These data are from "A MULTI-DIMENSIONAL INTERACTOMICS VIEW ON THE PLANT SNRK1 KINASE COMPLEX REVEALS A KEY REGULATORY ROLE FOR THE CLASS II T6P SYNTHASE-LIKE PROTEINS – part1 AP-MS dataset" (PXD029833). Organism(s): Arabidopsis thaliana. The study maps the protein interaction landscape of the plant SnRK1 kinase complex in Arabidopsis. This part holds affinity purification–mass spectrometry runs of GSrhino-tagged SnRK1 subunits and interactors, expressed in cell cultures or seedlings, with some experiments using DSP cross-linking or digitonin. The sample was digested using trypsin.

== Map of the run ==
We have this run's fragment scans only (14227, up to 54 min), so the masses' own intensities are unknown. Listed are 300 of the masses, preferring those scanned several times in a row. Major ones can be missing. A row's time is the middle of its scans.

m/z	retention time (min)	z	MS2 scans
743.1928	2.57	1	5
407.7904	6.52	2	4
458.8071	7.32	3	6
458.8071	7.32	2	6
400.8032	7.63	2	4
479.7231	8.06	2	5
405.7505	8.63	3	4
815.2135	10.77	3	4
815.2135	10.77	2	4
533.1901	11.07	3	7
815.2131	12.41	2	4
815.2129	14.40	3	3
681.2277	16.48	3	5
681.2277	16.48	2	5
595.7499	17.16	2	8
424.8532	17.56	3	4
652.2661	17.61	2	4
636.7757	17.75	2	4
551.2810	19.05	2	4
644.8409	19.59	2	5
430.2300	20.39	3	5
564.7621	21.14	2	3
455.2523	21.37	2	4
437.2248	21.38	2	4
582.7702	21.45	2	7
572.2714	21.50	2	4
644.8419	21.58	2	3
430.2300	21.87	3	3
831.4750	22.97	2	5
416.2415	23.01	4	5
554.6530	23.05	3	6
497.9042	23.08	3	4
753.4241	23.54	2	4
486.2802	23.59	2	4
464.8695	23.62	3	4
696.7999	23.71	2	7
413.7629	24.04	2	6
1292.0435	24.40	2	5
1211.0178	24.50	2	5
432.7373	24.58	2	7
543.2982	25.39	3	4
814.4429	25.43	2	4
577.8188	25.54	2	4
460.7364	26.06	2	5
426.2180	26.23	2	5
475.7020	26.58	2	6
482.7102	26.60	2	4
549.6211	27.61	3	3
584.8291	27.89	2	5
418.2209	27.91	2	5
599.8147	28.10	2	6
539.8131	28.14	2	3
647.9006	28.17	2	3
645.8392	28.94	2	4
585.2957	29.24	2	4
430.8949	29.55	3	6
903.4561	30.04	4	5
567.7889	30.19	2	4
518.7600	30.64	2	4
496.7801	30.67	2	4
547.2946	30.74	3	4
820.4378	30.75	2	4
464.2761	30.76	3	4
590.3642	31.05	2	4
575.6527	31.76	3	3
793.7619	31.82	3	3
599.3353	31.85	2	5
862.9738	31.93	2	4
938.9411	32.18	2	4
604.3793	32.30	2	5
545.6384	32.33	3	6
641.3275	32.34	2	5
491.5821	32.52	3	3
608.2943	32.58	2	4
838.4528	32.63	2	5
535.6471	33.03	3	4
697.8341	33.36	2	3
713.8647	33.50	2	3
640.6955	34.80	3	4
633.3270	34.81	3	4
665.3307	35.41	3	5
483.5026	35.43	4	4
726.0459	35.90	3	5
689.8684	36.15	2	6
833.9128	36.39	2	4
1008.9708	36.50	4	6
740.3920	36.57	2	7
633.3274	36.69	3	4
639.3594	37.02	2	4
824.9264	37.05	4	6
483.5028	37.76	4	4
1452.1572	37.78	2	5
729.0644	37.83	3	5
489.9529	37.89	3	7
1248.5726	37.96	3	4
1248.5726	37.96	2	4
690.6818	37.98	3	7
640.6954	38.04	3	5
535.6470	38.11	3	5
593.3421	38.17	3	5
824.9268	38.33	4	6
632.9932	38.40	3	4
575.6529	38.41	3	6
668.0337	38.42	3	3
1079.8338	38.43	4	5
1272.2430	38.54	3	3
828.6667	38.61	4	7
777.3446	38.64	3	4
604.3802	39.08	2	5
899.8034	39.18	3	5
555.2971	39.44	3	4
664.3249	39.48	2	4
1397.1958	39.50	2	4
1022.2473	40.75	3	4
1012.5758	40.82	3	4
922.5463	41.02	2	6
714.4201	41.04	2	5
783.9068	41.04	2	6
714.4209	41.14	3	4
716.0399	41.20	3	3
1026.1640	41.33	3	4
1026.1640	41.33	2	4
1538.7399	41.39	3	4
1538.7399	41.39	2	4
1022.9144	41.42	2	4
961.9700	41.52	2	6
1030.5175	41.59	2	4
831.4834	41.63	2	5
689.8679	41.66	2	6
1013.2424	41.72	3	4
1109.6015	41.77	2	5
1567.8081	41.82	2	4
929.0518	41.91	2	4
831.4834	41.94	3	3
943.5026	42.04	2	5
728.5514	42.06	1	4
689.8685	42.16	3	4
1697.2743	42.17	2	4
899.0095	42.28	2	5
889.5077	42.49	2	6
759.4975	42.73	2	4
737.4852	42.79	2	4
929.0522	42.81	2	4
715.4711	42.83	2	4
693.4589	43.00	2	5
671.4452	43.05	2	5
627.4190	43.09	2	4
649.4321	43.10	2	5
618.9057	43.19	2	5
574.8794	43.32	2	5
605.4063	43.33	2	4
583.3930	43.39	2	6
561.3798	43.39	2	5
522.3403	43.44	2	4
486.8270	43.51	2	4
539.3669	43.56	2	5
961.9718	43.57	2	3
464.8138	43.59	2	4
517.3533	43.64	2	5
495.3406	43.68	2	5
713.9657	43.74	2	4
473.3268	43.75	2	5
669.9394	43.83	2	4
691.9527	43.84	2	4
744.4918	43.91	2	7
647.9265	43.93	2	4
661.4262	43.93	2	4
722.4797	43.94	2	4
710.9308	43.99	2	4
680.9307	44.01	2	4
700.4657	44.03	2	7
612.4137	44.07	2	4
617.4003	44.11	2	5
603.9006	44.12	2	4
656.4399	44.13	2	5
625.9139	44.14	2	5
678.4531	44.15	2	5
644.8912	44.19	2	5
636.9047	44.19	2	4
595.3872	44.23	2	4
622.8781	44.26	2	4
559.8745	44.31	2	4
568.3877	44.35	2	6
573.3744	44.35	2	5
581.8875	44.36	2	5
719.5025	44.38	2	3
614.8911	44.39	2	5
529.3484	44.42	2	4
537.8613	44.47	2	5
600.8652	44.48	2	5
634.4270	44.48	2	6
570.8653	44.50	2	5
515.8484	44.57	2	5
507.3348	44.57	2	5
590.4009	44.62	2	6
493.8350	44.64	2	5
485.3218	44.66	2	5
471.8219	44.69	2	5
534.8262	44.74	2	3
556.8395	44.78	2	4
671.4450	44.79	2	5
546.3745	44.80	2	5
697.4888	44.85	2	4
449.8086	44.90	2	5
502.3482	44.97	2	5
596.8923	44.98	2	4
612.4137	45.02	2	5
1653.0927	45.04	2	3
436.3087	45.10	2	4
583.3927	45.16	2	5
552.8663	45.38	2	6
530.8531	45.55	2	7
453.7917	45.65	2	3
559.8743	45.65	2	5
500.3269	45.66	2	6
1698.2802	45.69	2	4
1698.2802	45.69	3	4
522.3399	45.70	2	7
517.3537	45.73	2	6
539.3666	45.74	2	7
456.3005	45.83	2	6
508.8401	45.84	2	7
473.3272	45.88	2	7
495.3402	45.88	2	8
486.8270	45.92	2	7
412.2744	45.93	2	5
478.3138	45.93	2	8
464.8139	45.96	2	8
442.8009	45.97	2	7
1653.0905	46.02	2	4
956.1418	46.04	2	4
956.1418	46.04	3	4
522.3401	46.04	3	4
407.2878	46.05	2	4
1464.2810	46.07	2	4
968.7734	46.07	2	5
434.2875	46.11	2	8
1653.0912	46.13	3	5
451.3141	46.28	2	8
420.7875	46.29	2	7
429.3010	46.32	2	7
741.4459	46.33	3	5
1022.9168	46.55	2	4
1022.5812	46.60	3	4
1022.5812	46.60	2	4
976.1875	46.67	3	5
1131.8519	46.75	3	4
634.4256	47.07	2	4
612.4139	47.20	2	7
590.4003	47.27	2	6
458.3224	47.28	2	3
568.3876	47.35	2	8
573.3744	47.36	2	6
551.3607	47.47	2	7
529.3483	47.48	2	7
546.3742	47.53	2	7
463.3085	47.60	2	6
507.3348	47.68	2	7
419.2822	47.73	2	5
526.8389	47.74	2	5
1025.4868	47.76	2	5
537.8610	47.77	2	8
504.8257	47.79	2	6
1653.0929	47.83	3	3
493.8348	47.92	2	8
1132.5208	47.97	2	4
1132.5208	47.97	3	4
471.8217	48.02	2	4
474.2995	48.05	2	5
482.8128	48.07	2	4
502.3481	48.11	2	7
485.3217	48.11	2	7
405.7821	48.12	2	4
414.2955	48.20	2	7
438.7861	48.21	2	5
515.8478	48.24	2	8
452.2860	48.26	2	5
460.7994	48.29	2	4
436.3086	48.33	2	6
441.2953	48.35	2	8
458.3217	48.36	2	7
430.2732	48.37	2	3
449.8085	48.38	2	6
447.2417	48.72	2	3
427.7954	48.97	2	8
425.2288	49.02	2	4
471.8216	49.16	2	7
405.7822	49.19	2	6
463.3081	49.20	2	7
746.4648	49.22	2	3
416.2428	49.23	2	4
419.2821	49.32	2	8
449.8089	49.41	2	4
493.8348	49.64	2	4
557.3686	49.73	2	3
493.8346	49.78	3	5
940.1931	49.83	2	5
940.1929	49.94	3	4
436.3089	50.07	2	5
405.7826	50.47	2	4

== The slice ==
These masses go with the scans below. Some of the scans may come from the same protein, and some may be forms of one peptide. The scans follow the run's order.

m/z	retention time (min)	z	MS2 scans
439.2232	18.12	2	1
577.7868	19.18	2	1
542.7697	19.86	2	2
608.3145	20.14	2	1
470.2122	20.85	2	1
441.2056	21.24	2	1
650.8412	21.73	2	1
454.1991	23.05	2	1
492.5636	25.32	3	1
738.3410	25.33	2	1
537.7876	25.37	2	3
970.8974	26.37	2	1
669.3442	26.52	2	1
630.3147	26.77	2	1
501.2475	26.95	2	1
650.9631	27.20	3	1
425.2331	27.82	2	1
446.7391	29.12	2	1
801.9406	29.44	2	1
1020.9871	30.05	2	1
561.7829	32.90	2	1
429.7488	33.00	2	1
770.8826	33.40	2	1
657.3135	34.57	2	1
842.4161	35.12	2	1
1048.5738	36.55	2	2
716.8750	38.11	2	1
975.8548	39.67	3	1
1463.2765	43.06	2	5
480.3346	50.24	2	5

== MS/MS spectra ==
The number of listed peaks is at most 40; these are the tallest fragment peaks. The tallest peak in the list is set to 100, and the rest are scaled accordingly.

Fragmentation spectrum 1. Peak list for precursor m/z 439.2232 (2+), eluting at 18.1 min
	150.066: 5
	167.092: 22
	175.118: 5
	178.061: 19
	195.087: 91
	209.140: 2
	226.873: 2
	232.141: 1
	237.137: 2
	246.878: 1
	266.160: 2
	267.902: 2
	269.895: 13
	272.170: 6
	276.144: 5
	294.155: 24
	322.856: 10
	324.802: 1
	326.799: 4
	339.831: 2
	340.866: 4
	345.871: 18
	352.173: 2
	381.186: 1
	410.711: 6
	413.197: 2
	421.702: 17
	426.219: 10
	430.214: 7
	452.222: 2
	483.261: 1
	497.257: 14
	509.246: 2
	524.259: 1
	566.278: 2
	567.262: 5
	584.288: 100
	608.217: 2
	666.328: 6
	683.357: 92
Peak labels:
| m/z | ion |
|---|---|
| 175.118 | y1 +R |
| 232.141 | y2 +G |
| 426.219 | y4 +GH |
| 497.257 | y5 +A |
| 584.288 | y6 +S |
| 683.357 | y7 +V |
| 410.711 | y8++ +H |
| 195.087 | b2 +GH |
| 294.155 | b3 +V |
| 381.186 | b4 +S |
| 452.222 | b5 +A |
| 509.246 | b6 +G |
| 566.278 | y6-H2O |
| 567.262 | y6-NH3 |
| 666.328 | y7-NH3 |
| 276.144 | b3-H2O |
| 167.092 | a2 |
| 266.160 | a3 |
| 430.214 | precursor-H2O++ |
Best candidate: GHVSAGHGR
Estimated probability: 99%
Next best: n/a
From: Large ribosomal subunit protein uL15y (RPL27AB, Q9LR33) (or a close relative)

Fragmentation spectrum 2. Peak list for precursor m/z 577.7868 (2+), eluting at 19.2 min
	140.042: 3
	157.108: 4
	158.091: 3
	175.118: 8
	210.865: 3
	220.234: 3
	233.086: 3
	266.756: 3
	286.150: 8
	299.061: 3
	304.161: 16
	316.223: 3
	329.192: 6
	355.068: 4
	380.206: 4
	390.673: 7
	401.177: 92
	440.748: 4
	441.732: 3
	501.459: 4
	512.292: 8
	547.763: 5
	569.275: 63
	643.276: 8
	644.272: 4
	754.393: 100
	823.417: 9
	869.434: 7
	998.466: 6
Peak labels:
| m/z | ion |
|---|---|
| 175.118 | y1 +R |
| 512.292 | y4 +HVT |
| 754.393 | y7 +GAN |
| 998.466 | y9 +EN[+0.9840] |
| 286.150 | b2 +RE |
| 401.177 | b3 +N[+0.9840] |
| 643.276 | b6 +GAN |
| 390.673 | b7++ +H |
| 157.108 | y1-H2O |
| 158.091 | y1-NH3 |
| 569.275 | precursor-NH3++ |
Best candidate: REN[+0.9840]GANHVTR
Estimated probability: 99%
Next best: n/a
From: GBF-interacting protein 1-like (GIP1L, A4FVR1)

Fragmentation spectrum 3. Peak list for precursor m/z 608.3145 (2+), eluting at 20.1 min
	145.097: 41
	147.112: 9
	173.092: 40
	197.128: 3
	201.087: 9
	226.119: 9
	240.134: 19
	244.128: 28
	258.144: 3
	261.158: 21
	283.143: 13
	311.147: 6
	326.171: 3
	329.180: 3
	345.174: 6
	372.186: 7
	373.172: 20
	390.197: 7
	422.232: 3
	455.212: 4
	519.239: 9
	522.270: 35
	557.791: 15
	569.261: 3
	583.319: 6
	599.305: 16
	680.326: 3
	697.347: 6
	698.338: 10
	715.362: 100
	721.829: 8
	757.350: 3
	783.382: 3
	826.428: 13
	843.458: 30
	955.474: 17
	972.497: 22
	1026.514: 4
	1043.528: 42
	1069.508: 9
Peak labels:
| m/z | ion |
|---|---|
| 147.112 | y1 +K |
| 261.158 | y2 +N |
| 390.197 | y3 +E |
| 519.239 | y4 +E |
| 715.362 | y6 +PV |
| 843.458 | y7 +K |
| 422.232 | y7++ |
| 972.497 | y8 +E |
| 1043.528 | y9 +A |
| 522.270 | y9++ |
| 557.791 | y10++ +A |
| 173.092 | b2 +TA |
| 244.128 | b3 +A |
| 373.172 | b4 +E |
| 826.428 | b8 |
| 955.474 | b9 +E |
| 1069.508 | b10 +N |
| 372.186 | y3-H2O |
| 697.347 | y6-H2O |
| 698.338 | y6-NH3 |
| 1026.514 | y9-NH3 |
| 226.119 | b3-H2O |
| 145.097 | a2 |
| 345.174 | a4 |
| 599.305 | precursor-H2O++ |
| 197.128 | internal PV |
| 201.087 | internal AE |
| 240.134 | internal EK-H2O |
| 258.144 | internal EK |
| 326.171 | internal PVE |
| 329.180 | internal AEK |
| 455.212 | internal PVEE |
Best candidate: TAAEKPVEENK
Estimated probability: 99%
Next best: n/a
From: Histone H2B (AXX17_At1g07480, A0A178WBK5)

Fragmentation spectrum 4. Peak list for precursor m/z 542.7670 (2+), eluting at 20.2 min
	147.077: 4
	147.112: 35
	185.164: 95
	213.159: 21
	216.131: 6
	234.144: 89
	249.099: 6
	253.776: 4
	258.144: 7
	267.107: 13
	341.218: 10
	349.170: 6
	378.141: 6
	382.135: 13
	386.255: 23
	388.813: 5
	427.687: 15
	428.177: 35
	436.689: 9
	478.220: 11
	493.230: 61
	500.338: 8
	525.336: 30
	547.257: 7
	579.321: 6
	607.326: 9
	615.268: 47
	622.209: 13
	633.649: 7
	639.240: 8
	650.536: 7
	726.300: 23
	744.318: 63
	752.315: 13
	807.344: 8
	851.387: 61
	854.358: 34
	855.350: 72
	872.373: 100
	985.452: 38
Peak labels:
| m/z | ion |
|---|---|
| 147.112 | y1 +K |
| 234.144 | y2 +S |
| 349.170 | y3 +D |
| 478.220 | y4 +E |
| 615.268 | y5 +H |
| 744.318 | y6 +E |
| 872.373 | y7 +Q |
| 436.689 | y7++ |
| 985.452 | y8 +L |
| 493.230 | y8++ |
| 213.159 | b2 +VL |
| 341.218 | b3 +Q |
| 607.326 | b5 +EH |
| 851.387 | b7 +ED |
| 216.131 | y2-H2O |
| 726.300 | y6-H2O |
| 854.358 | y7-H2O |
| 855.350 | y7-NH3 |
| 427.687 | y7-H2O++ |
| 428.177 | y7-NH3++ |
| 185.164 | a2 |
| 579.321 | a5 |
| 249.099 | internal EH-H2O |
| 267.107 | internal EH |
| 382.135 | internal HED |
Best candidate: VLQEHEDSK
Estimated probability: 99%
Next best: n/a
From: Transcription factor 25 (At2g46900, A0A178VSX5)

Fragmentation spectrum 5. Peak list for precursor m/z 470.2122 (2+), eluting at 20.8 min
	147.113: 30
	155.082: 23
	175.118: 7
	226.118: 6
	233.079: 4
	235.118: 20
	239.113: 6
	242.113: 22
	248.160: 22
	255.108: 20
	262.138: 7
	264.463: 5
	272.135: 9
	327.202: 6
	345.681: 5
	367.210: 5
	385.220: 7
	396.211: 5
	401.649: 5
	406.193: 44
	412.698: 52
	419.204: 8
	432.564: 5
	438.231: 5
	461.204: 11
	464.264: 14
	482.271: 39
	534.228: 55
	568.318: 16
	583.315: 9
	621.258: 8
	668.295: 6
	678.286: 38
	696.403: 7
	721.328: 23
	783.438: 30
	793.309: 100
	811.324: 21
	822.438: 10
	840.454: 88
Peak labels:
| m/z | ion |
|---|---|
| 147.113 | y1 +K |
| 262.138 | y2 +D |
| 406.193 | y4 +SG |
| 668.295 | y6 +FD |
| 412.698 | y7++ +R |
| 272.135 | b2 +DR |
| 419.204 | b3 +F |
| 534.228 | b4 +D |
| 621.258 | b5 +S |
| 678.286 | b6 +G |
| 793.309 | b7 +D |
| 255.108 | b2-NH3 |
| 461.204 | precursor-H2O++ |
Best candidate: DRFDSGDK
Estimated probability: 99%
Next best: n/a
From: Glycine-rich RNA-binding protein RZ1B (RZ1B, O22703)

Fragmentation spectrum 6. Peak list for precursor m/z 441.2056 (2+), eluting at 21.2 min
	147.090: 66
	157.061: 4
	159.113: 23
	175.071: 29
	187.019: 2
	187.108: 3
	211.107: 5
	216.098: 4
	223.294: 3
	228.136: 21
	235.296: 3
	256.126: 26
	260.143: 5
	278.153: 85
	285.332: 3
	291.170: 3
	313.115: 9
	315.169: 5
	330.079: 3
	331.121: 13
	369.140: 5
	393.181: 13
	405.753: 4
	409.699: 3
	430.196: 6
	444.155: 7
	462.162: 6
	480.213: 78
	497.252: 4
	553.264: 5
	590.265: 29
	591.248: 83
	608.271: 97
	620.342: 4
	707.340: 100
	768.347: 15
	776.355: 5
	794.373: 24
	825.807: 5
Peak labels:
| m/z | ion |
|---|---|
| 278.153 | y2 +MK |
| 393.181 | y3 +D |
| 480.213 | y4 +S |
| 608.271 | y5 +Q |
| 707.340 | y6 +V |
| 794.373 | y7 +S |
| 175.071 | b2 +SS |
| 260.143 | y2-H2O |
| 590.265 | y5-H2O |
| 591.248 | y5-NH3 |
| 776.355 | y7-H2O |
| 157.061 | b2-H2O |
| 256.126 | b3-H2O |
| 159.113 | internal SV-CO |
| 187.108 | internal SV |
| 216.098 | internal QS |
| 228.136 | internal VQ |
| 315.169 | internal SVQ |
| 430.196 | internal VQSD |
Best candidate: SSVQSDMK
Estimated probability: 99%
Next best: n/a
From: Heat shock 70 kDa protein 1 (HSP70-1, P22953)

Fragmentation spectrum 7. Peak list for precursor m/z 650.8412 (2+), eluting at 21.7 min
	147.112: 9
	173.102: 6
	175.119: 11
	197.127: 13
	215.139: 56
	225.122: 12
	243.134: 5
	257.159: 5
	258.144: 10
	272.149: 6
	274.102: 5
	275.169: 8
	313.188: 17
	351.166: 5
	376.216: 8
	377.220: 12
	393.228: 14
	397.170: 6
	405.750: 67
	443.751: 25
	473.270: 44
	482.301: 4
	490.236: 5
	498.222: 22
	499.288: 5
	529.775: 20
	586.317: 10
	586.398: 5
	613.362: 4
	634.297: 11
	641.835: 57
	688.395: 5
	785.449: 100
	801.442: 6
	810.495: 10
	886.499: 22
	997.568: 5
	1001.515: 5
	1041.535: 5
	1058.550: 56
Peak labels:
| m/z | ion |
|---|---|
| 147.112 | y1 +K |
| 275.169 | y2 +Q |
| 376.216 | y3 +T |
| 473.270 | y4 +P |
| 688.395 | y6 +SK |
| 785.449 | y7 +P |
| 393.228 | y7++ |
| 886.499 | y8 +T |
| 443.751 | y8++ |
| 1001.515 | y9 +D |
| 1058.550 | y10 +G |
| 529.775 | y10++ |
| 586.317 | y11++ +I |
| 243.134 | b2 +EI |
| 257.159 | y2-H2O |
| 258.144 | y2-NH3 |
| 225.122 | b2-H2O |
| 397.170 | b4-H2O |
| 498.222 | b5-H2O |
| 215.139 | a2 |
| 641.835 | precursor-H2O++ |
| 274.102 | internal GDT |
| 313.188 | internal PSK |
Best candidate: EIGDTPSKPTQK
Estimated probability: 99%
Next best: n/a
From: Peptidyl-prolyl cis-trans isomerase CYP57 (CYP57, Q6Q152)

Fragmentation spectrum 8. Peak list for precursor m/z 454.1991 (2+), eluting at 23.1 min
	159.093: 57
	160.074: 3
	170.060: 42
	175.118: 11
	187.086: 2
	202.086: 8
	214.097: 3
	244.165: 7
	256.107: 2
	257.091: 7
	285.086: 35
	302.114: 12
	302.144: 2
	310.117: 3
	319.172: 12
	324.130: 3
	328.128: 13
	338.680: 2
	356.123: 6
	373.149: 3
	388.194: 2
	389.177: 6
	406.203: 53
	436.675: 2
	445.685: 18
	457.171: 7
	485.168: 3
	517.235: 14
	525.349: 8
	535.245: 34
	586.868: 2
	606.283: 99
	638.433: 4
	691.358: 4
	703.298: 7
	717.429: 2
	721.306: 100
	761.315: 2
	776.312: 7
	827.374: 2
Peak labels:
| m/z | ion |
|---|---|
| 175.118 | y1 +R |
| 319.172 | y3 +GS |
| 406.203 | y4 +S |
| 535.245 | y5 +E |
| 606.283 | y6 +A |
| 721.306 | y7 +D |
| 302.114 | b2 +WD |
| 373.149 | b3 +A |
| 302.144 | y3-NH3 |
| 388.194 | y4-H2O |
| 389.177 | y4-NH3 |
| 517.235 | y5-H2O |
| 703.298 | y7-H2O |
| 445.685 | precursor-NH3++ |
| 159.093 | immonium W |
Best candidate: WDAESGSR
Estimated probability: 99%
Next best: n/a
From: hypothetical protein (At5g62760, A0A654GDK5)

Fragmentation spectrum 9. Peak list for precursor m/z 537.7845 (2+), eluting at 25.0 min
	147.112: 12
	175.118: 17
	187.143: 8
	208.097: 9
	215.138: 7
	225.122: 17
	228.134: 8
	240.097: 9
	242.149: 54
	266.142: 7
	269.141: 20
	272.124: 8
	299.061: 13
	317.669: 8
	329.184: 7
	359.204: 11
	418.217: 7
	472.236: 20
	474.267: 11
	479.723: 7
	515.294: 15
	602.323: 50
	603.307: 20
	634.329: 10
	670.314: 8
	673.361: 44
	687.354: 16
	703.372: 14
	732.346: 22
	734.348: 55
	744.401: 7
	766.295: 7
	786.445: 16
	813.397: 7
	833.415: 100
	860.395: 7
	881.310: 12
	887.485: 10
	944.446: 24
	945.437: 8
Peak labels:
| m/z | ion |
|---|---|
| 147.112 | y1 +K |
| 474.267 | y4 +QQA |
| 603.307 | y5 +E |
| 734.348 | y6 +M |
| 833.415 | y7 +V |
| 242.149 | b2 +LQ |
| 329.184 | y3-NH3 |
| 944.446 | y8-NH3 |
| 472.236 | y8-H2O++ |
| 225.122 | b2-NH3 |
| 228.134 | internal QV |
Best candidate: LQVMEQQAK
Estimated probability: 99%
Next best: n/a
From: bZIP transcription factor 18 (BZIP18, O22873)

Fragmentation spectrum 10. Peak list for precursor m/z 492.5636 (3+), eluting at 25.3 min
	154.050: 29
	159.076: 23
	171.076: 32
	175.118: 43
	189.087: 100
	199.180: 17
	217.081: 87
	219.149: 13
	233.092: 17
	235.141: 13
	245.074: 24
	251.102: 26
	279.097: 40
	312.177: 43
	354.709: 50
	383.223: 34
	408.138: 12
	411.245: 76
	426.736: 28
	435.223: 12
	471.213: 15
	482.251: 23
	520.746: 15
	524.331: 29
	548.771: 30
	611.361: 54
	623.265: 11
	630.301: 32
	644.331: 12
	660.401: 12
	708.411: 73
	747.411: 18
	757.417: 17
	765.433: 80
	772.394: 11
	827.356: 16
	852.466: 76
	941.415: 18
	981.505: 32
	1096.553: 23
Peak labels:
| m/z | ion |
|---|---|
| 175.118 | y1 +R |
| 312.177 | y2 +H |
| 411.245 | y3 +V |
| 524.331 | y4 +I |
| 611.361 | y5 +S |
| 708.411 | y6 +P |
| 354.709 | y6++ |
| 765.433 | y7 +G |
| 383.223 | y7++ |
| 852.466 | y8 +S |
| 426.736 | y8++ |
| 981.505 | y9 +E |
| 548.771 | y10++ +D |
| 630.301 | y11++ +Y |
| 217.081 | b2 +SE |
| 482.251 | y9-H2O++ |
| 189.087 | a2 |
| 245.074 | internal DE |
| 251.102 | internal YD-CO |
| 279.097 | internal YD |
| 408.138 | internal EYD |
Best candidate: SEYDESGPSIVHR
Estimated probability: 99%
Next best: n/a
From: Actin-7 (ACT7, P53492)

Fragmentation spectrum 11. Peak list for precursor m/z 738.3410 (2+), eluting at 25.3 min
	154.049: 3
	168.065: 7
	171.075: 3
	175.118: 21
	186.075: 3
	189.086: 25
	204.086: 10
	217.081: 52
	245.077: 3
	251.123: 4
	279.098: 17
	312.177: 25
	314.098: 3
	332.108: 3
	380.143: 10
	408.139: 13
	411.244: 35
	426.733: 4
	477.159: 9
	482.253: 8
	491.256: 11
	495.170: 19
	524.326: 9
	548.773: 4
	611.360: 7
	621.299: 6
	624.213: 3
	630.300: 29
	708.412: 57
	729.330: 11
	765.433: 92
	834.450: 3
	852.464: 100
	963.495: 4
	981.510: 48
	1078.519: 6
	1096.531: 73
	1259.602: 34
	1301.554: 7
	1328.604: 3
Same neutral mass as scan 10, at another charge and at about the same time. The peaks in common include scan 10's y5, y6, y7, y8, y8++, y9, y10++ and y11++.
Peak labels:
| m/z | ion |
|---|---|
| 175.118 | y1 +R |
| 312.177 | y2 +H |
| 411.244 | y3 +V |
| 524.326 | y4 +I |
| 611.360 | y5 +S |
| 708.412 | y6 +P |
| 765.433 | y7 +G |
| 852.464 | y8 +S |
| 426.733 | y8++ |
| 981.510 | y9 +E |
| 491.256 | y9++ |
| 1096.531 | y10 +D |
| 548.773 | y10++ |
| 1259.602 | y11 +Y |
| 630.300 | y11++ |
| 217.081 | b2 +SE |
| 380.143 | b3 +Y |
| 495.170 | b4 +D |
| 624.213 | b5 +E |
| 1301.554 | b12 |
| 834.450 | y8-H2O |
| 963.495 | y9-H2O |
| 482.253 | y9-H2O++ |
| 1078.519 | y10-H2O |
| 621.299 | y11-H2O++ |
| 477.159 | b4-H2O |
| 189.086 | a2 |
| 729.330 | precursor-H2O++ |
| 245.077 | internal DE |
| 279.098 | internal YD |
| 314.098 | internal DES-H2O |
| 332.108 | internal DES |
| 408.139 | internal EYD |
Best candidate: SEYDESGPSIVHR
Estimated probability: 99%
Next best: n/a
From: Actin-7 (ACT7, P53492)

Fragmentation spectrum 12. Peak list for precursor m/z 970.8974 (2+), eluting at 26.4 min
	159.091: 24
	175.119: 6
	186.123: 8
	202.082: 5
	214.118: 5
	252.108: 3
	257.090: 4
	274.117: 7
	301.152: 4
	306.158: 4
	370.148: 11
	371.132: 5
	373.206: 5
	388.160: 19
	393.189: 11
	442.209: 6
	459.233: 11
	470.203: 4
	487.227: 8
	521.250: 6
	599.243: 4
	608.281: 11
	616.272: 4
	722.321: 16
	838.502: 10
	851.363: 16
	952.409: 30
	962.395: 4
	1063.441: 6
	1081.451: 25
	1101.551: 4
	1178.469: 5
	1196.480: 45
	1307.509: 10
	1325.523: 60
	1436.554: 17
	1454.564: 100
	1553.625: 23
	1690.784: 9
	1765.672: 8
Peak labels:
| m/z | ion |
|---|---|
| 175.119 | y1 +R |
| 306.158 | y2 +M |
| 393.189 | y3 +S |
| 521.250 | y4 +Q |
| 608.281 | y5 +S |
| 722.321 | y6 +N |
| 851.363 | y7 +E |
| 952.409 | y8 +T |
| 1081.451 | y9 +E |
| 1196.480 | y10 +D |
| 1325.523 | y11 +E |
| 1454.564 | y12 +E |
| 1553.625 | y13 +V |
| 274.117 | b2 +WS |
| 388.160 | b3 +N |
| 487.227 | b4 +V |
| 616.272 | b5 +E |
| 1063.441 | y9-H2O |
| 1178.469 | y10-H2O |
| 1307.509 | y11-H2O |
| 1436.554 | y12-H2O |
| 370.148 | b3-H2O |
| 371.132 | b3-NH3 |
| 470.203 | b4-NH3 |
| 599.243 | b5-NH3 |
| 459.233 | a4 |
| 186.123 | internal NV-CO |
| 202.082 | internal SN |
| 214.118 | internal NV |
| 301.152 | internal SNV |
| 159.091 | immonium W |
Best candidate: WSNVEEDETENSQSMR
Estimated probability: 99%
Next best: n/a
From: hypothetical protein (At5g62760, A0A654GDK5)

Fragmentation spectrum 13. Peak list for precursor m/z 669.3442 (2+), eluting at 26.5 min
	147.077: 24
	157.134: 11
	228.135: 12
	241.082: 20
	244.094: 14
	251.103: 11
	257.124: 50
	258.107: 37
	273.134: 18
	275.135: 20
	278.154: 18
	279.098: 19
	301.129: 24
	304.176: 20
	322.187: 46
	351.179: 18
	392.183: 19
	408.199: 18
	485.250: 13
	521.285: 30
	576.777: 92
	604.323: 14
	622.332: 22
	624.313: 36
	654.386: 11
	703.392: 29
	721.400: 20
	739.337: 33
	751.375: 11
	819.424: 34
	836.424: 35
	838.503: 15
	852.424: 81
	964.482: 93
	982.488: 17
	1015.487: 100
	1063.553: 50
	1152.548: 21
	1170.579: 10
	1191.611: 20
Peak labels:
| m/z | ion |
|---|---|
| 147.077 | y1 +Q |
| 275.135 | y2 +Q |
| 351.179 | b3 +NVH |
| 408.199 | b4 +G |
| 521.285 | b5 +I |
| 622.332 | b6 +T |
| 721.400 | b7 +V |
| 836.424 | b8 +D |
| 964.482 | b9 +Q |
| 1063.553 | b10 +V |
| 1191.611 | b11 +Q |
| 257.124 | y2-H2O |
| 258.107 | y2-NH3 |
| 604.323 | b6-H2O |
| 703.392 | b7-H2O |
Best candidate: NVHGITVDQVQQ
Estimated probability: 99%
Next best: n/a
From: hypothetical protein (At5g62760, A0A654GDK5)

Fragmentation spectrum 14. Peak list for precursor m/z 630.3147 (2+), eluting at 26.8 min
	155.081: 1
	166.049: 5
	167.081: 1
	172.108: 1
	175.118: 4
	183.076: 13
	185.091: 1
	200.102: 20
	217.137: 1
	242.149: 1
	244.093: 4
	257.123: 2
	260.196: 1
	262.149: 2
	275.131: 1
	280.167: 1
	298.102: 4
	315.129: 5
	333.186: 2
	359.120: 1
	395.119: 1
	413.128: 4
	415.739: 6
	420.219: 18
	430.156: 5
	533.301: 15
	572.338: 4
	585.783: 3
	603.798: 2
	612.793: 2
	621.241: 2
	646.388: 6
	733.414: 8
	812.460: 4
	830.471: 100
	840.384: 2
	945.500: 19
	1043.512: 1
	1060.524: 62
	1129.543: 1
Peak labels:
| m/z | ion |
|---|---|
| 175.118 | y1 +R |
| 262.149 | y2 +S |
| 333.186 | y3 +A |
| 420.219 | y4 +S |
| 533.301 | y5 +I |
| 646.388 | y6 +L |
| 733.414 | y7 +S |
| 830.471 | y8 +P |
| 415.739 | y8++ |
| 945.500 | y9 +D |
| 1060.524 | y10 +D |
| 200.102 | b2 +AQ |
| 315.129 | b3 +D |
| 430.156 | b4 +D |
| 812.460 | y8-H2O |
| 183.076 | b2-NH3 |
| 298.102 | b3-NH3 |
| 413.128 | b4-NH3 |
| 172.108 | a2 |
| 167.081 | internal PS-H2O |
| 185.091 | internal PS |
| 244.093 | internal QD |
| 359.120 | internal QDD |
Best candidate: AQDDPSLISASR
Estimated probability: 99%
Next best: n/a
From: GBF-interacting protein 1-like (GIP1L, A4FVR1)

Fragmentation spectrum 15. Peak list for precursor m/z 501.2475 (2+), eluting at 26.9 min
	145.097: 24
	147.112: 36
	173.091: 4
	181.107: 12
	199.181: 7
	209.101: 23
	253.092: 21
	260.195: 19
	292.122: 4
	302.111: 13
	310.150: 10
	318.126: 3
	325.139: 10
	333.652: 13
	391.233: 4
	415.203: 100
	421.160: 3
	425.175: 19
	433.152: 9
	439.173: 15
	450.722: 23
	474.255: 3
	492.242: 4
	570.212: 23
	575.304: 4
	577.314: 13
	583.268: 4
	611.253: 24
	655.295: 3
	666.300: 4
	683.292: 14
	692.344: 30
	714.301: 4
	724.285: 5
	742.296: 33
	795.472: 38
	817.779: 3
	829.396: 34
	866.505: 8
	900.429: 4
Peak labels:
| m/z | ion |
|---|---|
| 147.112 | y1 +K |
| 260.195 | y2 +I |
| 391.233 | y3 +M |
| 577.314 | y4 +W |
| 692.344 | y5 +D |
| 829.396 | y6 +H |
| 415.203 | y6++ |
| 900.429 | y7 +A |
| 450.722 | y7++ |
| 173.091 | b2 +TA |
| 310.150 | b3 +H |
| 425.175 | b4 +D |
| 611.253 | b5 +W |
| 742.296 | b6 +M |
| 724.285 | b6-H2O |
| 145.097 | a2 |
| 714.301 | a6 |
| 492.242 | precursor-H2O++ |
| 181.107 | internal AH-CO |
| 209.101 | internal AH |
| 253.092 | internal HD |
| 302.111 | internal DW |
| 318.126 | internal WM |
| 433.152 | internal DWM |
| 439.173 | internal HDW |
| 570.212 | internal HDWM |
Best candidate: TAHDWMIK
Estimated probability: 99%
Next best: n/a
From: Style cell-cycle inhibitor 1 (SCI1, Q8GWY0)

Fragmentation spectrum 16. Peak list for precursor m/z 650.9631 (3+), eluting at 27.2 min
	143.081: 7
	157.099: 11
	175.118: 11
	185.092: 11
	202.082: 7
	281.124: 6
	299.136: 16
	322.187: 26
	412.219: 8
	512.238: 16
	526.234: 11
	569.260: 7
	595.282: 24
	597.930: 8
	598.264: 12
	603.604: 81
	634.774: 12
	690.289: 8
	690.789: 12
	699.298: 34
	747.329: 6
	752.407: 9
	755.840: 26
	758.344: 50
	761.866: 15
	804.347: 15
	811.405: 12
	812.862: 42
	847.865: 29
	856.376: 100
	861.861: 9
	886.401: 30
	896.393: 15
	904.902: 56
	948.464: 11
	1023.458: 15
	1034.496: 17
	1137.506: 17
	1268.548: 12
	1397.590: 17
Peak labels:
| m/z | ion |
|---|---|
| 175.118 | y1 +R |
| 322.187 | y2 +F |
| 595.282 | y5 +GSE |
| 758.344 | y6 +Y |
| 886.401 | y7 +Q |
| 1023.458 | y8 +H |
| 512.238 | y8++ |
| 1137.506 | y9 +N |
| 569.260 | y9++ |
| 1268.548 | y10 +M |
| 634.774 | y10++ |
| 1397.590 | y11 +E |
| 699.298 | y11++ |
| 755.840 | y12++ +I |
| 812.862 | y13++ +N |
| 856.376 | y14++ +S |
| 904.902 | y15++ +P |
| 603.604 | y15+++ |
| 143.081 | b2 +AA |
| 690.289 | y11-H2O++ |
| 690.789 | y11-NH3++ |
| 747.329 | y12-NH3++ |
| 804.347 | y13-NH3++ |
| 847.865 | y14-NH3++ |
| 896.393 | y15-NH3++ |
| 157.099 | internal PS-CO |
| 185.092 | internal PS |
| 202.082 | internal SN |
| 281.124 | internal PSN-H2O |
| 299.136 | internal PSN |
| 412.219 | internal PSNI |
Best candidate: AAPSNIEMNHQYGSEFR
Estimated probability: 99%
Next best: n/a
From: hypothetical protein (At5g62760, A0A654GDK5)

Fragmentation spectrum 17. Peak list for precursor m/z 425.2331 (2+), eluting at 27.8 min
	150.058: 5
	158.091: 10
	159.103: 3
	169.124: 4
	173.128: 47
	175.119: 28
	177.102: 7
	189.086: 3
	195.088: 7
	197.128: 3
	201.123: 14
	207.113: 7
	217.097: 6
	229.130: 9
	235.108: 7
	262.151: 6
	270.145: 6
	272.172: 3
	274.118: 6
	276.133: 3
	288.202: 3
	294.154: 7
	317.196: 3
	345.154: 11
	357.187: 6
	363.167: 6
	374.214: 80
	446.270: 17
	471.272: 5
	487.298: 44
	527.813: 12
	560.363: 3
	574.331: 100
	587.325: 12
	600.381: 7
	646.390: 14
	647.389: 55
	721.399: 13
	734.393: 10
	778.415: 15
Peak labels:
| m/z | ion |
|---|---|
| 175.119 | y1 +R |
| 317.196 | y3 +AA |
| 374.214 | y4 +G |
| 487.298 | y5 +I |
| 574.331 | y6 +S |
| 721.399 | y7 +F |
| 778.415 | y8 +G |
| 276.133 | b3 +AGF |
| 363.167 | b4 +S |
| 158.091 | y1-NH3 |
| 229.130 | y2-NH3 |
| 357.187 | y4-NH3 |
| 345.154 | b4-H2O |
| 173.128 | internal SI-CO |
| 201.123 | internal SI |
| 207.113 | internal FS-CO |
| 217.097 | internal FS-H2O |
| 235.108 | internal FS |
Best candidate: AGFSIGAAR
Estimated probability: 99%
Next best: n/a
From: hypothetical protein (At5g62760, A0A654GDK5)

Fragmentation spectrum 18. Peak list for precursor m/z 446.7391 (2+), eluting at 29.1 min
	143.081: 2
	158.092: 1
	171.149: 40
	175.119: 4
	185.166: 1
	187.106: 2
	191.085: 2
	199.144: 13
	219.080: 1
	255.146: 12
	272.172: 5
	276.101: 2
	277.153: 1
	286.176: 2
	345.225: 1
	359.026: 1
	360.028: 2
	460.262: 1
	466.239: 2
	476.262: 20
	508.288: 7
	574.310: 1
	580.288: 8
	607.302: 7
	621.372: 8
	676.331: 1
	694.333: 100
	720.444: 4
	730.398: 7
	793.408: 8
Peak labels:
| m/z | ion |
|---|---|
| 175.119 | y1 +R |
| 272.172 | y2 +P |
| 476.262 | y4 +GF |
| 607.302 | y5 +M |
| 694.333 | y6 +S |
| 793.408 | y7 +V |
| 199.144 | b2 +VV |
| 286.176 | b3 +S |
| 158.092 | y1-NH3 |
| 255.146 | y2-NH3 |
| 171.149 | a2 |
| 187.106 | internal VS |
| 191.085 | internal SM-CO |
| 219.080 | internal SM |
| 276.101 | internal SMG |
Best candidate: VVSMGFPR
Estimated probability: 99%
Next best: n/a
From: AT5G14540 protein (At5g14540, B9DHK3)

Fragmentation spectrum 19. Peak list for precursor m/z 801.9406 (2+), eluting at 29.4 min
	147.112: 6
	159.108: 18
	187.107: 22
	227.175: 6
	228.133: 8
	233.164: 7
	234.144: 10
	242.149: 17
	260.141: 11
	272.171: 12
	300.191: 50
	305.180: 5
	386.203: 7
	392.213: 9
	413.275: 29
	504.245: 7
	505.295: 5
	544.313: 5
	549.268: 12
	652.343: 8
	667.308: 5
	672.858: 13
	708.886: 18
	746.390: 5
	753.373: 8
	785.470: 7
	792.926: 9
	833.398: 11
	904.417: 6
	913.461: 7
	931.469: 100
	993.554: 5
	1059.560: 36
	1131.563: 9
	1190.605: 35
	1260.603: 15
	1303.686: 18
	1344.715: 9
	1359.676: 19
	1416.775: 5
Peak labels: no assignments
Best candidate: no confident match

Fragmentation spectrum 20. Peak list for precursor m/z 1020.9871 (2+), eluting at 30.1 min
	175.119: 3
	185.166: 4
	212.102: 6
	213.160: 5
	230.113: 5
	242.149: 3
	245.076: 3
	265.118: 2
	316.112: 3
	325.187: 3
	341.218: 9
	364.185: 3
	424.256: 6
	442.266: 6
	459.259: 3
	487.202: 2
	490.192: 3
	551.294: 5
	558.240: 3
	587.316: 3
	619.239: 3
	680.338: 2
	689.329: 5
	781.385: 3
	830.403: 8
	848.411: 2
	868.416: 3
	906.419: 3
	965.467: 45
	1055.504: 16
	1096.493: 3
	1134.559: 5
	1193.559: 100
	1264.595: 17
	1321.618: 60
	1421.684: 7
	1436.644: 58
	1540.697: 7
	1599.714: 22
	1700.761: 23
Peak labels:
| m/z | ion |
|---|---|
| 175.119 | y1 +R |
| 551.294 | y4 +QTF |
| 680.338 | y5 +E |
| 781.385 | y6 +T |
| 868.416 | y7 +S |
| 965.467 | y8 +P |
| 1193.559 | y10 +PM |
| 1264.595 | y11 +A |
| 1321.618 | y12 +G |
| 1436.644 | y13 +N[+0.9840] |
| 1599.714 | y14 +Y |
| 1700.761 | y15 +T |
| 213.160 | b2 +VL |
| 341.218 | b3 +Q |
| 442.266 | b4 +T |
| 848.411 | b8 |
| 424.256 | b4-H2O |
| 587.316 | b5-H2O |
| 830.403 | b8-H2O |
| 185.166 | a2 |
| 212.102 | internal QT-H2O |
| 230.113 | internal QT |
| 242.149 | internal LQ |
| 265.118 | internal TY |
Best candidate: VLQTYN[+0.9840]GAPMPSTEQTFR
Estimated probability: 99%
Next best: n/a
From: Polyadenylate-binding protein RBP45A (RBP45A, Q9FPJ8)

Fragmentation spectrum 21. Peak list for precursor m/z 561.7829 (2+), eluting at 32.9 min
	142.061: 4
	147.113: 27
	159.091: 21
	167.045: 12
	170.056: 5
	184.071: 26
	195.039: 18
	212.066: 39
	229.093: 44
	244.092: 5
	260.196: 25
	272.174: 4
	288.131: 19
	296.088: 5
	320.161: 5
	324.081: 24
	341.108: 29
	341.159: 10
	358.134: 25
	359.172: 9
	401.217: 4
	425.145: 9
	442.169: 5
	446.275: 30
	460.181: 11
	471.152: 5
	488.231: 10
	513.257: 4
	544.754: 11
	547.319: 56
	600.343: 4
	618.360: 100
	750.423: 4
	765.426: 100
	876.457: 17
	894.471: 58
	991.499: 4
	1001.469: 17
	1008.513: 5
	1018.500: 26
Peak labels:
| m/z | ion |
|---|---|
| 147.113 | y1 +K |
| 260.196 | y2 +L |
| 446.275 | y3 +W |
| 547.319 | y4 +T |
| 618.360 | y5 +A |
| 765.426 | y6 +F |
| 894.471 | y7 +E |
| 1008.513 | y8 +N |
| 229.093 | b2 +NN |
| 358.134 | b3 +E |
| 600.343 | y5-H2O |
| 876.457 | y7-H2O |
| 212.066 | b2-NH3 |
| 341.108 | b3-NH3 |
| 244.092 | internal NE |
| 288.131 | internal TW |
| 320.161 | internal FAT |
| 341.159 | internal ATW-H2O |
| 359.172 | internal ATW |
| 401.217 | internal TWL |
| 159.091 | immonium W |
Best candidate: NNEFATWLK
Estimated probability: 99%
Next best: n/a
From: Style cell-cycle inhibitor 1 (SCI1, Q8GWY0)

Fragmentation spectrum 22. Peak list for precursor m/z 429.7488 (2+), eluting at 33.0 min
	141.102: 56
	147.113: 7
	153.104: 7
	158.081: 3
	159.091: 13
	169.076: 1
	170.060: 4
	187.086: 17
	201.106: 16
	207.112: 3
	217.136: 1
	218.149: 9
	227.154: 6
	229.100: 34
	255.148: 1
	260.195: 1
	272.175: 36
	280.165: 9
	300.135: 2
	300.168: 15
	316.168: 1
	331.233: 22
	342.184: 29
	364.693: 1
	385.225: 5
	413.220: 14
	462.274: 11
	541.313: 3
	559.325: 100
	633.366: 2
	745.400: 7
Peak labels:
| m/z | ion |
|---|---|
| 147.113 | y1 +K |
| 218.149 | y2 +A |
| 331.233 | y3 +L |
| 462.274 | y4 +M |
| 559.325 | y5 +P |
| 280.165 | y5++ |
| 745.400 | y6 +W |
| 300.168 | b2 +LW |
| 364.693 | y6-NH3++ |
| 272.175 | a2 |
| 201.106 | internal PM-CO |
| 229.100 | internal PM |
| 316.168 | internal MLA |
| 342.184 | internal PML |
| 413.220 | internal PMLA |
| 159.091 | immonium W |
Best candidate: LWPMLAK
Estimated probability: 99%
Next best: n/a
From: Elongation factor 2 (LOS1, Q9ASR1) (or a close relative)

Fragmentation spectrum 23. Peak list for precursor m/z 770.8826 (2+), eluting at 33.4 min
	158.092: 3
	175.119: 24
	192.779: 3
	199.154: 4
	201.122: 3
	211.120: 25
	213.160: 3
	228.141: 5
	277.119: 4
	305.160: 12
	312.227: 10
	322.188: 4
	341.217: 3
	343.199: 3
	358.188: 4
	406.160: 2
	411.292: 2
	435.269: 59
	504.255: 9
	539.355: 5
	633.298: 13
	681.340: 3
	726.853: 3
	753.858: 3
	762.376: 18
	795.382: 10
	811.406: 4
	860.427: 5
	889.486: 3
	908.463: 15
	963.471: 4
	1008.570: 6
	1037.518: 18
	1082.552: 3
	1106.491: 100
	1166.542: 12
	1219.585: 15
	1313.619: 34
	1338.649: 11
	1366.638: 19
Peak labels:
| m/z | ion |
|---|---|
| 175.119 | y1 +R |
| 322.188 | y2 +F |
| 435.269 | y3 +L |
| 681.340 | y5 +MD |
| 795.382 | y6 +N |
| 908.463 | y7 +L |
| 1037.518 | y8 +E |
| 1166.542 | y9 +E |
| 1313.619 | y10 +F |
| 228.141 | b2 +AR |
| 504.255 | b4 +FE |
| 633.298 | b5 +E |
| 860.427 | b7 +LN |
| 1106.491 | b9 +MD |
| 1219.585 | b10 +L |
| 1366.638 | b11 +F |
| 158.092 | y1-NH3 |
| 305.160 | y2-NH3 |
| 726.853 | y11-NH3++ |
| 211.120 | b2-NH3 |
| 358.188 | b3-NH3 |
| 1338.649 | a11 |
| 762.376 | precursor-NH3++ |
| 277.119 | internal FE |
| 406.160 | internal FEE |
Best candidate: ARFEELNMDLFR
Estimated probability: 99%
Next best: n/a
From: Heat shock 70 kDa protein 1 (HSP70-1, P22953) (or a close relative)

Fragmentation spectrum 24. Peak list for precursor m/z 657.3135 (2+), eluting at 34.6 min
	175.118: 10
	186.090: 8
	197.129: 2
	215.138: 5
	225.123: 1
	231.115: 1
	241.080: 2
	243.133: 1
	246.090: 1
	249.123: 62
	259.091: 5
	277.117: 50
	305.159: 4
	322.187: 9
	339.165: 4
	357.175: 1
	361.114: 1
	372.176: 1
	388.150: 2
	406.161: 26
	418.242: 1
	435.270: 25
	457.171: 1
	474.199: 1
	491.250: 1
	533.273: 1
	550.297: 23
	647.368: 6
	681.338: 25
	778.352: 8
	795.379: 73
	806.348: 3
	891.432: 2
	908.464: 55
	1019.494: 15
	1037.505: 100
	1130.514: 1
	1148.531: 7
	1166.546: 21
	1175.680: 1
Against scan 23, the neutral mass is about 227.14 Da lighter. Shared peaks include that scan's y1, y2, y3, y5, y6, y7, y8 and y9. Shifted by that mass: that scan's b4 to 277.117 (b2 here), b5 to 406.161 (b3 here).
Peak labels:
| m/z | ion |
|---|---|
| 175.118 | y1 +R |
| 322.187 | y2 +F |
| 435.270 | y3 +L |
| 550.297 | y4 +D |
| 681.338 | y5 +M |
| 795.379 | y6 +N |
| 908.464 | y7 +L |
| 1037.505 | y8 +E |
| 1166.546 | y9 +E |
| 277.117 | b2 +FE |
| 406.161 | b3 +E |
| 305.159 | y2-NH3 |
| 418.242 | y3-NH3 |
| 533.273 | y4-NH3 |
| 778.352 | y6-NH3 |
| 891.432 | y7-NH3 |
| 1019.494 | y8-H2O |
| 1148.531 | y9-H2O |
| 388.150 | b3-H2O |
| 249.123 | a2 |
| 215.138 | internal EL-CO |
| 225.123 | internal EL-H2O |
| 241.080 | internal EE-H2O |
| 243.133 | internal EL |
| 246.090 | internal NM |
| 259.091 | internal EE |
| 339.165 | internal ELN-H2O |
| 357.175 | internal ELN |
| 372.176 | internal EEL |
| 474.199 | internal LNMD |
Best candidate: FEELNMDLFR
Estimated probability: 99%
Next best: n/a
From: Heat shock 70 kDa protein 1 (HSP70-1, P22953) (or a close relative)

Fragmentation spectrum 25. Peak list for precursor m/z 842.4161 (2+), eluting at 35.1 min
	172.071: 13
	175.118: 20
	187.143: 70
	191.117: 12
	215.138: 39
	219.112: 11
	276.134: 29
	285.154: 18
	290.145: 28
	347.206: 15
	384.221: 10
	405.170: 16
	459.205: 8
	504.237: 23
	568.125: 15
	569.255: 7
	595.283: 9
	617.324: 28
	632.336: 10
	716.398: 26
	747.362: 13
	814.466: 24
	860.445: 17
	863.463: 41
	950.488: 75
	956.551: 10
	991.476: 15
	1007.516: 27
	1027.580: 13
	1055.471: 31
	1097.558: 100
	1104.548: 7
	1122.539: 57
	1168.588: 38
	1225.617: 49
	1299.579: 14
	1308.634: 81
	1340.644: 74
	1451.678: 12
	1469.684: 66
Peak labels:
| m/z | ion |
|---|---|
| 175.118 | y1 +R |
| 290.145 | y2 +D |
| 405.170 | y3 +D |
| 504.237 | y4 +V |
| 617.324 | y5 +I |
| 716.398 | y6 +V |
| 863.463 | y7 +F |
| 950.488 | y8 +S |
| 1097.558 | y9 +F |
| 1168.588 | y10 +A |
| 1225.617 | y11 +G |
| 1340.644 | y12 +D |
| 1469.684 | y13 +E |
| 215.138 | b2 +TL |
| 459.205 | b4 +ED |
| 1451.678 | y13-H2O |
| 569.255 | b6-H2O |
| 187.143 | a2 |
| 191.117 | internal AF-CO |
| 219.112 | internal AF |
| 276.134 | internal GAF |
Best candidate: TLEDGAFSFVIVDDR
Estimated probability: 99%
Next best: n/a
From: hypothetical protein (At5g62760, A0A654GDK5)

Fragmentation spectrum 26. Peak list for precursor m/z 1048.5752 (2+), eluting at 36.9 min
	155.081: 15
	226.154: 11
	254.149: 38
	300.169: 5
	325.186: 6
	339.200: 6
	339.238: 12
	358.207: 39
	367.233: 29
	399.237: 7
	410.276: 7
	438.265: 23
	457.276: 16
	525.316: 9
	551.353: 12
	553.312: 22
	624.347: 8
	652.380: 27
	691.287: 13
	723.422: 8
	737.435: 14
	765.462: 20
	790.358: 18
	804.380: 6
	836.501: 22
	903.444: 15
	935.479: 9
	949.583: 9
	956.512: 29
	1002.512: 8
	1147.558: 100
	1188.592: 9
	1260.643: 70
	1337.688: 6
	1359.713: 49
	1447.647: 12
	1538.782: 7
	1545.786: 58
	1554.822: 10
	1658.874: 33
Peak labels:
| m/z | ion |
|---|---|
| 358.207 | y3 +PNK |
| 457.276 | y4 +V |
| 935.479 | y8 |
| 1147.558 | y10 +PD |
| 1260.643 | y11 +L |
| 1359.713 | y12 +V |
| 1545.786 | y13 +W |
| 1658.874 | y14 +L |
| 956.512 | y17++ +PGV |
| 339.200 | b4 |
| 438.265 | b5 +V |
| 551.353 | b6 +L |
| 737.435 | b7 +W |
| 836.501 | b8 +V |
| 949.583 | b9 +L |
| 410.276 | a5 |
| 155.081 | internal PG |
| 254.149 | internal PGV |
| 300.169 | internal LW |
| 367.233 | internal LPGV |
| 399.237 | internal VLW |
| 553.312 | internal PGVLW |
| 652.380 | internal PGVLWV |
| 691.287 | internal PDSYLD |
Best candidate: ALPGVLWVLPDSYLDVPNK
Estimated probability: 99%
Next best: n/a
From: Multiple organellar RNA editing factor 3, mitochondrial (MORF3, Q84JZ6)

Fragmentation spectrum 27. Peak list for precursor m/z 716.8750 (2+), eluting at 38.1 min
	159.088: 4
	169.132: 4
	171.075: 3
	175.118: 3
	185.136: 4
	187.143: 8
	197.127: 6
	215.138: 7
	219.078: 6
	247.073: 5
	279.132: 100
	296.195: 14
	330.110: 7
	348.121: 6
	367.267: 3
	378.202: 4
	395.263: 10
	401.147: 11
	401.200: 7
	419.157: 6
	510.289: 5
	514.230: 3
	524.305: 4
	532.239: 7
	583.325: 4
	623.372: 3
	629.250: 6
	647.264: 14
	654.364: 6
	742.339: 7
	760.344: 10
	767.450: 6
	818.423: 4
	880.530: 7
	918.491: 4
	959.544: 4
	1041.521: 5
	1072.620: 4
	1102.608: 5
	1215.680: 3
Peak labels:
| m/z | ion |
|---|---|
| 279.132 | y2 +PY |
| 378.202 | y3 +V |
| 247.073 | b2 +DM |
| 348.121 | b3 +T |
| 419.157 | b4 +A |
| 532.239 | b5 +L |
| 647.264 | b6 +D |
| 760.344 | b7 +I |
| 330.110 | b3-H2O |
| 401.147 | b4-H2O |
| 514.230 | b5-H2O |
| 629.250 | b6-H2O |
| 742.339 | b7-H2O |
| 219.078 | a2 |
| 169.132 | internal PV-CO |
| 197.127 | internal PV |
| 296.195 | internal PVV |
| 395.263 | internal PVVV |
| 401.200 | internal TALD |
Best candidate: DMTALDIPVVVPY
Estimated probability: 99%
Next best: n/a
From: Probable desiccation-related protein LEA14 (LEA14, O03983)

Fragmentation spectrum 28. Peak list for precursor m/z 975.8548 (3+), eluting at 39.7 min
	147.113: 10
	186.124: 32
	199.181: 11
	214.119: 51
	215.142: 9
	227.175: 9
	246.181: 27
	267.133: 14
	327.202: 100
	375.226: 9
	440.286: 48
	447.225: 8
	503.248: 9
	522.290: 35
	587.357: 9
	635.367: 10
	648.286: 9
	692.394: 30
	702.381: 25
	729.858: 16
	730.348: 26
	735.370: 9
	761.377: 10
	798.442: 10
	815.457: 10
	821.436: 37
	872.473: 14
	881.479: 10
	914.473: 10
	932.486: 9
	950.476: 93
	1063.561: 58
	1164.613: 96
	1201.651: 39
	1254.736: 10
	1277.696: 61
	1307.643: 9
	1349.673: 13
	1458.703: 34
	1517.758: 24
Peak labels:
| m/z | ion |
|---|---|
| 147.113 | y1 +K |
| 246.181 | y2 +V |
| 375.226 | y3 +E |
| 522.290 | y4 +F |
| 635.367 | y5 +I |
| 692.394 | y6 +G |
| 821.436 | y7 +E |
| 950.476 | y8 +E |
| 1063.561 | y9 +I |
| 1164.613 | y10 +T |
| 1277.696 | y11 +L |
| 214.119 | b2 +NV |
| 327.202 | b3 +L |
| 440.286 | b4 +I |
| 587.357 | b5 +F |
| 702.381 | b6 +D |
| 815.457 | b7 +L |
| 872.473 | b8 +G |
| 1349.673 | b13 |
| 932.486 | y8-H2O |
| 798.442 | b7-NH3 |
| 1517.758 | b15-H2O |
| 186.124 | a2 |
| 199.181 | internal LI-CO |
| 227.175 | internal LI |
| 447.225 | internal EGIF |
Best candidate: NVLIFDLGGGTFDVSLLTIEEGIFEVK
Estimated probability: 99%
Next best: n/a
From: Heat shock 70 kDa protein 1 (HSP70-1, P22953) (or a close relative)

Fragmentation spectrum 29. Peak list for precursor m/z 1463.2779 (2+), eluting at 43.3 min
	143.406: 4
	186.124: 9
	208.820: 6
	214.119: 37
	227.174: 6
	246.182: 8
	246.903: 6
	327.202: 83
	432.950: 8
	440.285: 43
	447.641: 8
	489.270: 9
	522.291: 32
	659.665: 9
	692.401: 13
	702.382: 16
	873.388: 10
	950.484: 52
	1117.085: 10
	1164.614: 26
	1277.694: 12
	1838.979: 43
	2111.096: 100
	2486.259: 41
Same neutral mass as scan 28, in a different charge state, but 4 min later. The peaks in common include scan 28's b4, b6, y2, y4, y6, y8, y10 and y11.
Peak labels:
| m/z | ion |
|---|---|
| 246.182 | y2 +VK |
| 522.291 | y4 +FE |
| 692.401 | y6 +GI |
| 950.484 | y8 +EE |
| 1164.614 | y10 +TI |
| 1277.694 | y11 +L |
| 1838.979 | y16 |
| 2111.096 | y20 |
| 2486.259 | y23 +FDL |
| 214.119 | b2 +NV |
| 327.202 | b3 +L |
| 440.285 | b4 +I |
| 702.382 | b6 +FD |
| 186.124 | a2 |
| 227.174 | internal LI |
| 489.270 | internal LIFD |
Best candidate: NVLIFDLGGGTFDVSLLTIEEGIFEVK
Estimated probability: 90%
Next best: n/a
From: Heat shock 70 kDa protein 1 (HSP70-1, P22953) (or a close relative)

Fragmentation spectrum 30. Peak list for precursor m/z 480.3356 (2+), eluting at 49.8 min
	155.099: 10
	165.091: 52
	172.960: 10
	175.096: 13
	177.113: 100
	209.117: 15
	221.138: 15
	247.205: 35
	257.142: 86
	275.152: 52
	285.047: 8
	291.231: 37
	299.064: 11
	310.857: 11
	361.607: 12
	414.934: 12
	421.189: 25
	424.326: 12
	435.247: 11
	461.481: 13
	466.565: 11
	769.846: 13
Peak labels: no assignments
Best candidate: no peptide assigned

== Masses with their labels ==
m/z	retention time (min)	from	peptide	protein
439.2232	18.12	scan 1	GHVSAGHGR	RPL27AB (or a close relative)
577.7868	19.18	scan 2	REN[+0.9840]GANHVTR	GIP1L
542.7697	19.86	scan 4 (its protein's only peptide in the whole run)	VLQEHEDSK	Transcription factor 25 (A0A178VSX5) (rests on one peptide)
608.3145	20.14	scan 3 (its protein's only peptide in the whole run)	TAAEKPVEENK	Histone H2B (A0A178WBK5) (rests on one peptide)
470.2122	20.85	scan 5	DRFDSGDK	RZ1B
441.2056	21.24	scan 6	SSVQSDMK	HSP70-1
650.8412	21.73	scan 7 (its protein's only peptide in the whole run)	EIGDTPSKPTQK	CYP57 (rests on one peptide)
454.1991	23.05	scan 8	WDAESGSR	hypothetical protein (A0A654GDK5)
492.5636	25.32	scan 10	SEYDESGPSIVHR	ACT7
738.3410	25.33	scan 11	SEYDESGPSIVHR	ACT7
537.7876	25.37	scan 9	LQVMEQQAK	BZIP18
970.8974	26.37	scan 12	WSNVEEDETENSQSMR	hypothetical protein (A0A654GDK5)
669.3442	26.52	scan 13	NVHGITVDQVQQ	hypothetical protein (A0A654GDK5)
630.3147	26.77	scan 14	AQDDPSLISASR	GIP1L
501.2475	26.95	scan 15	TAHDWMIK	SCI1
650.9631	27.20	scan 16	AAPSNIEMNHQYGSEFR	hypothetical protein (A0A654GDK5)
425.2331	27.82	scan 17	AGFSIGAAR	hypothetical protein (A0A654GDK5)
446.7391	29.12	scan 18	VVSMGFPR	AT5G14540 protein (B9DHK3)
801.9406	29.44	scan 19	not assigned	-
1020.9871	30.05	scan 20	VLQTYN[+0.9840]GAPMPSTEQTFR	RBP45A
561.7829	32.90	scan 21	NNEFATWLK	SCI1
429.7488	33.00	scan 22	LWPMLAK	LOS1 (or a close relative)
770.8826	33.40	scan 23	ARFEELNMDLFR	HSP70-1 (or a close relative)
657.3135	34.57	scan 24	FEELNMDLFR	HSP70-1 (or a close relative)
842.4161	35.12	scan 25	TLEDGAFSFVIVDDR	hypothetical protein (A0A654GDK5)
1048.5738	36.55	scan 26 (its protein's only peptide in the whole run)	ALPGVLWVLPDSYLDVPNK	MORF3 (rests on one peptide)
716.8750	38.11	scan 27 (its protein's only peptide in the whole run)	DMTALDIPVVVPY	LEA14 (rests on one peptide)
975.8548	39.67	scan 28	NVLIFDLGGGTFDVSLLTIEEGIFEVK	HSP70-1 (or a close relative)
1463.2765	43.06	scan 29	NVLIFDLGGGTFDVSLLTIEEGIFEVK	HSP70-1 (or a close relative)
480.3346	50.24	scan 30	not assigned	-

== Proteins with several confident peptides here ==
- Scans 2 and 14: 2 peptides of GBF-interacting protein 1-like (GIP1L, A4FVR1). These scans cover residues 107-116 and 154-165 of its 575 residues.
- Scans 6, 23, 24, 28 and 29: 4 peptides of Heat shock 70 kDa protein 1 (HSP70-1, P22953). These scans cover residues 84-91, 200-226 and 306-317 of its 651 residues. 3 of the peptides could also come from a close relative.
- Scans 8, 12, 13, 16, 17 and 25: 6 peptides of hypothetical protein (At5g62760, A0A654GDK5). These scans cover residues 154-170, 369-383, 421-432, 503-510, 522-537 and 566-574 of its 644 residues.
- Scans 15 and 21: 2 peptides of Style cell-cycle inhibitor 1 (SCI1, Q8GWY0). These scans cover residues 97-105 and 150-157 of its 159 residues.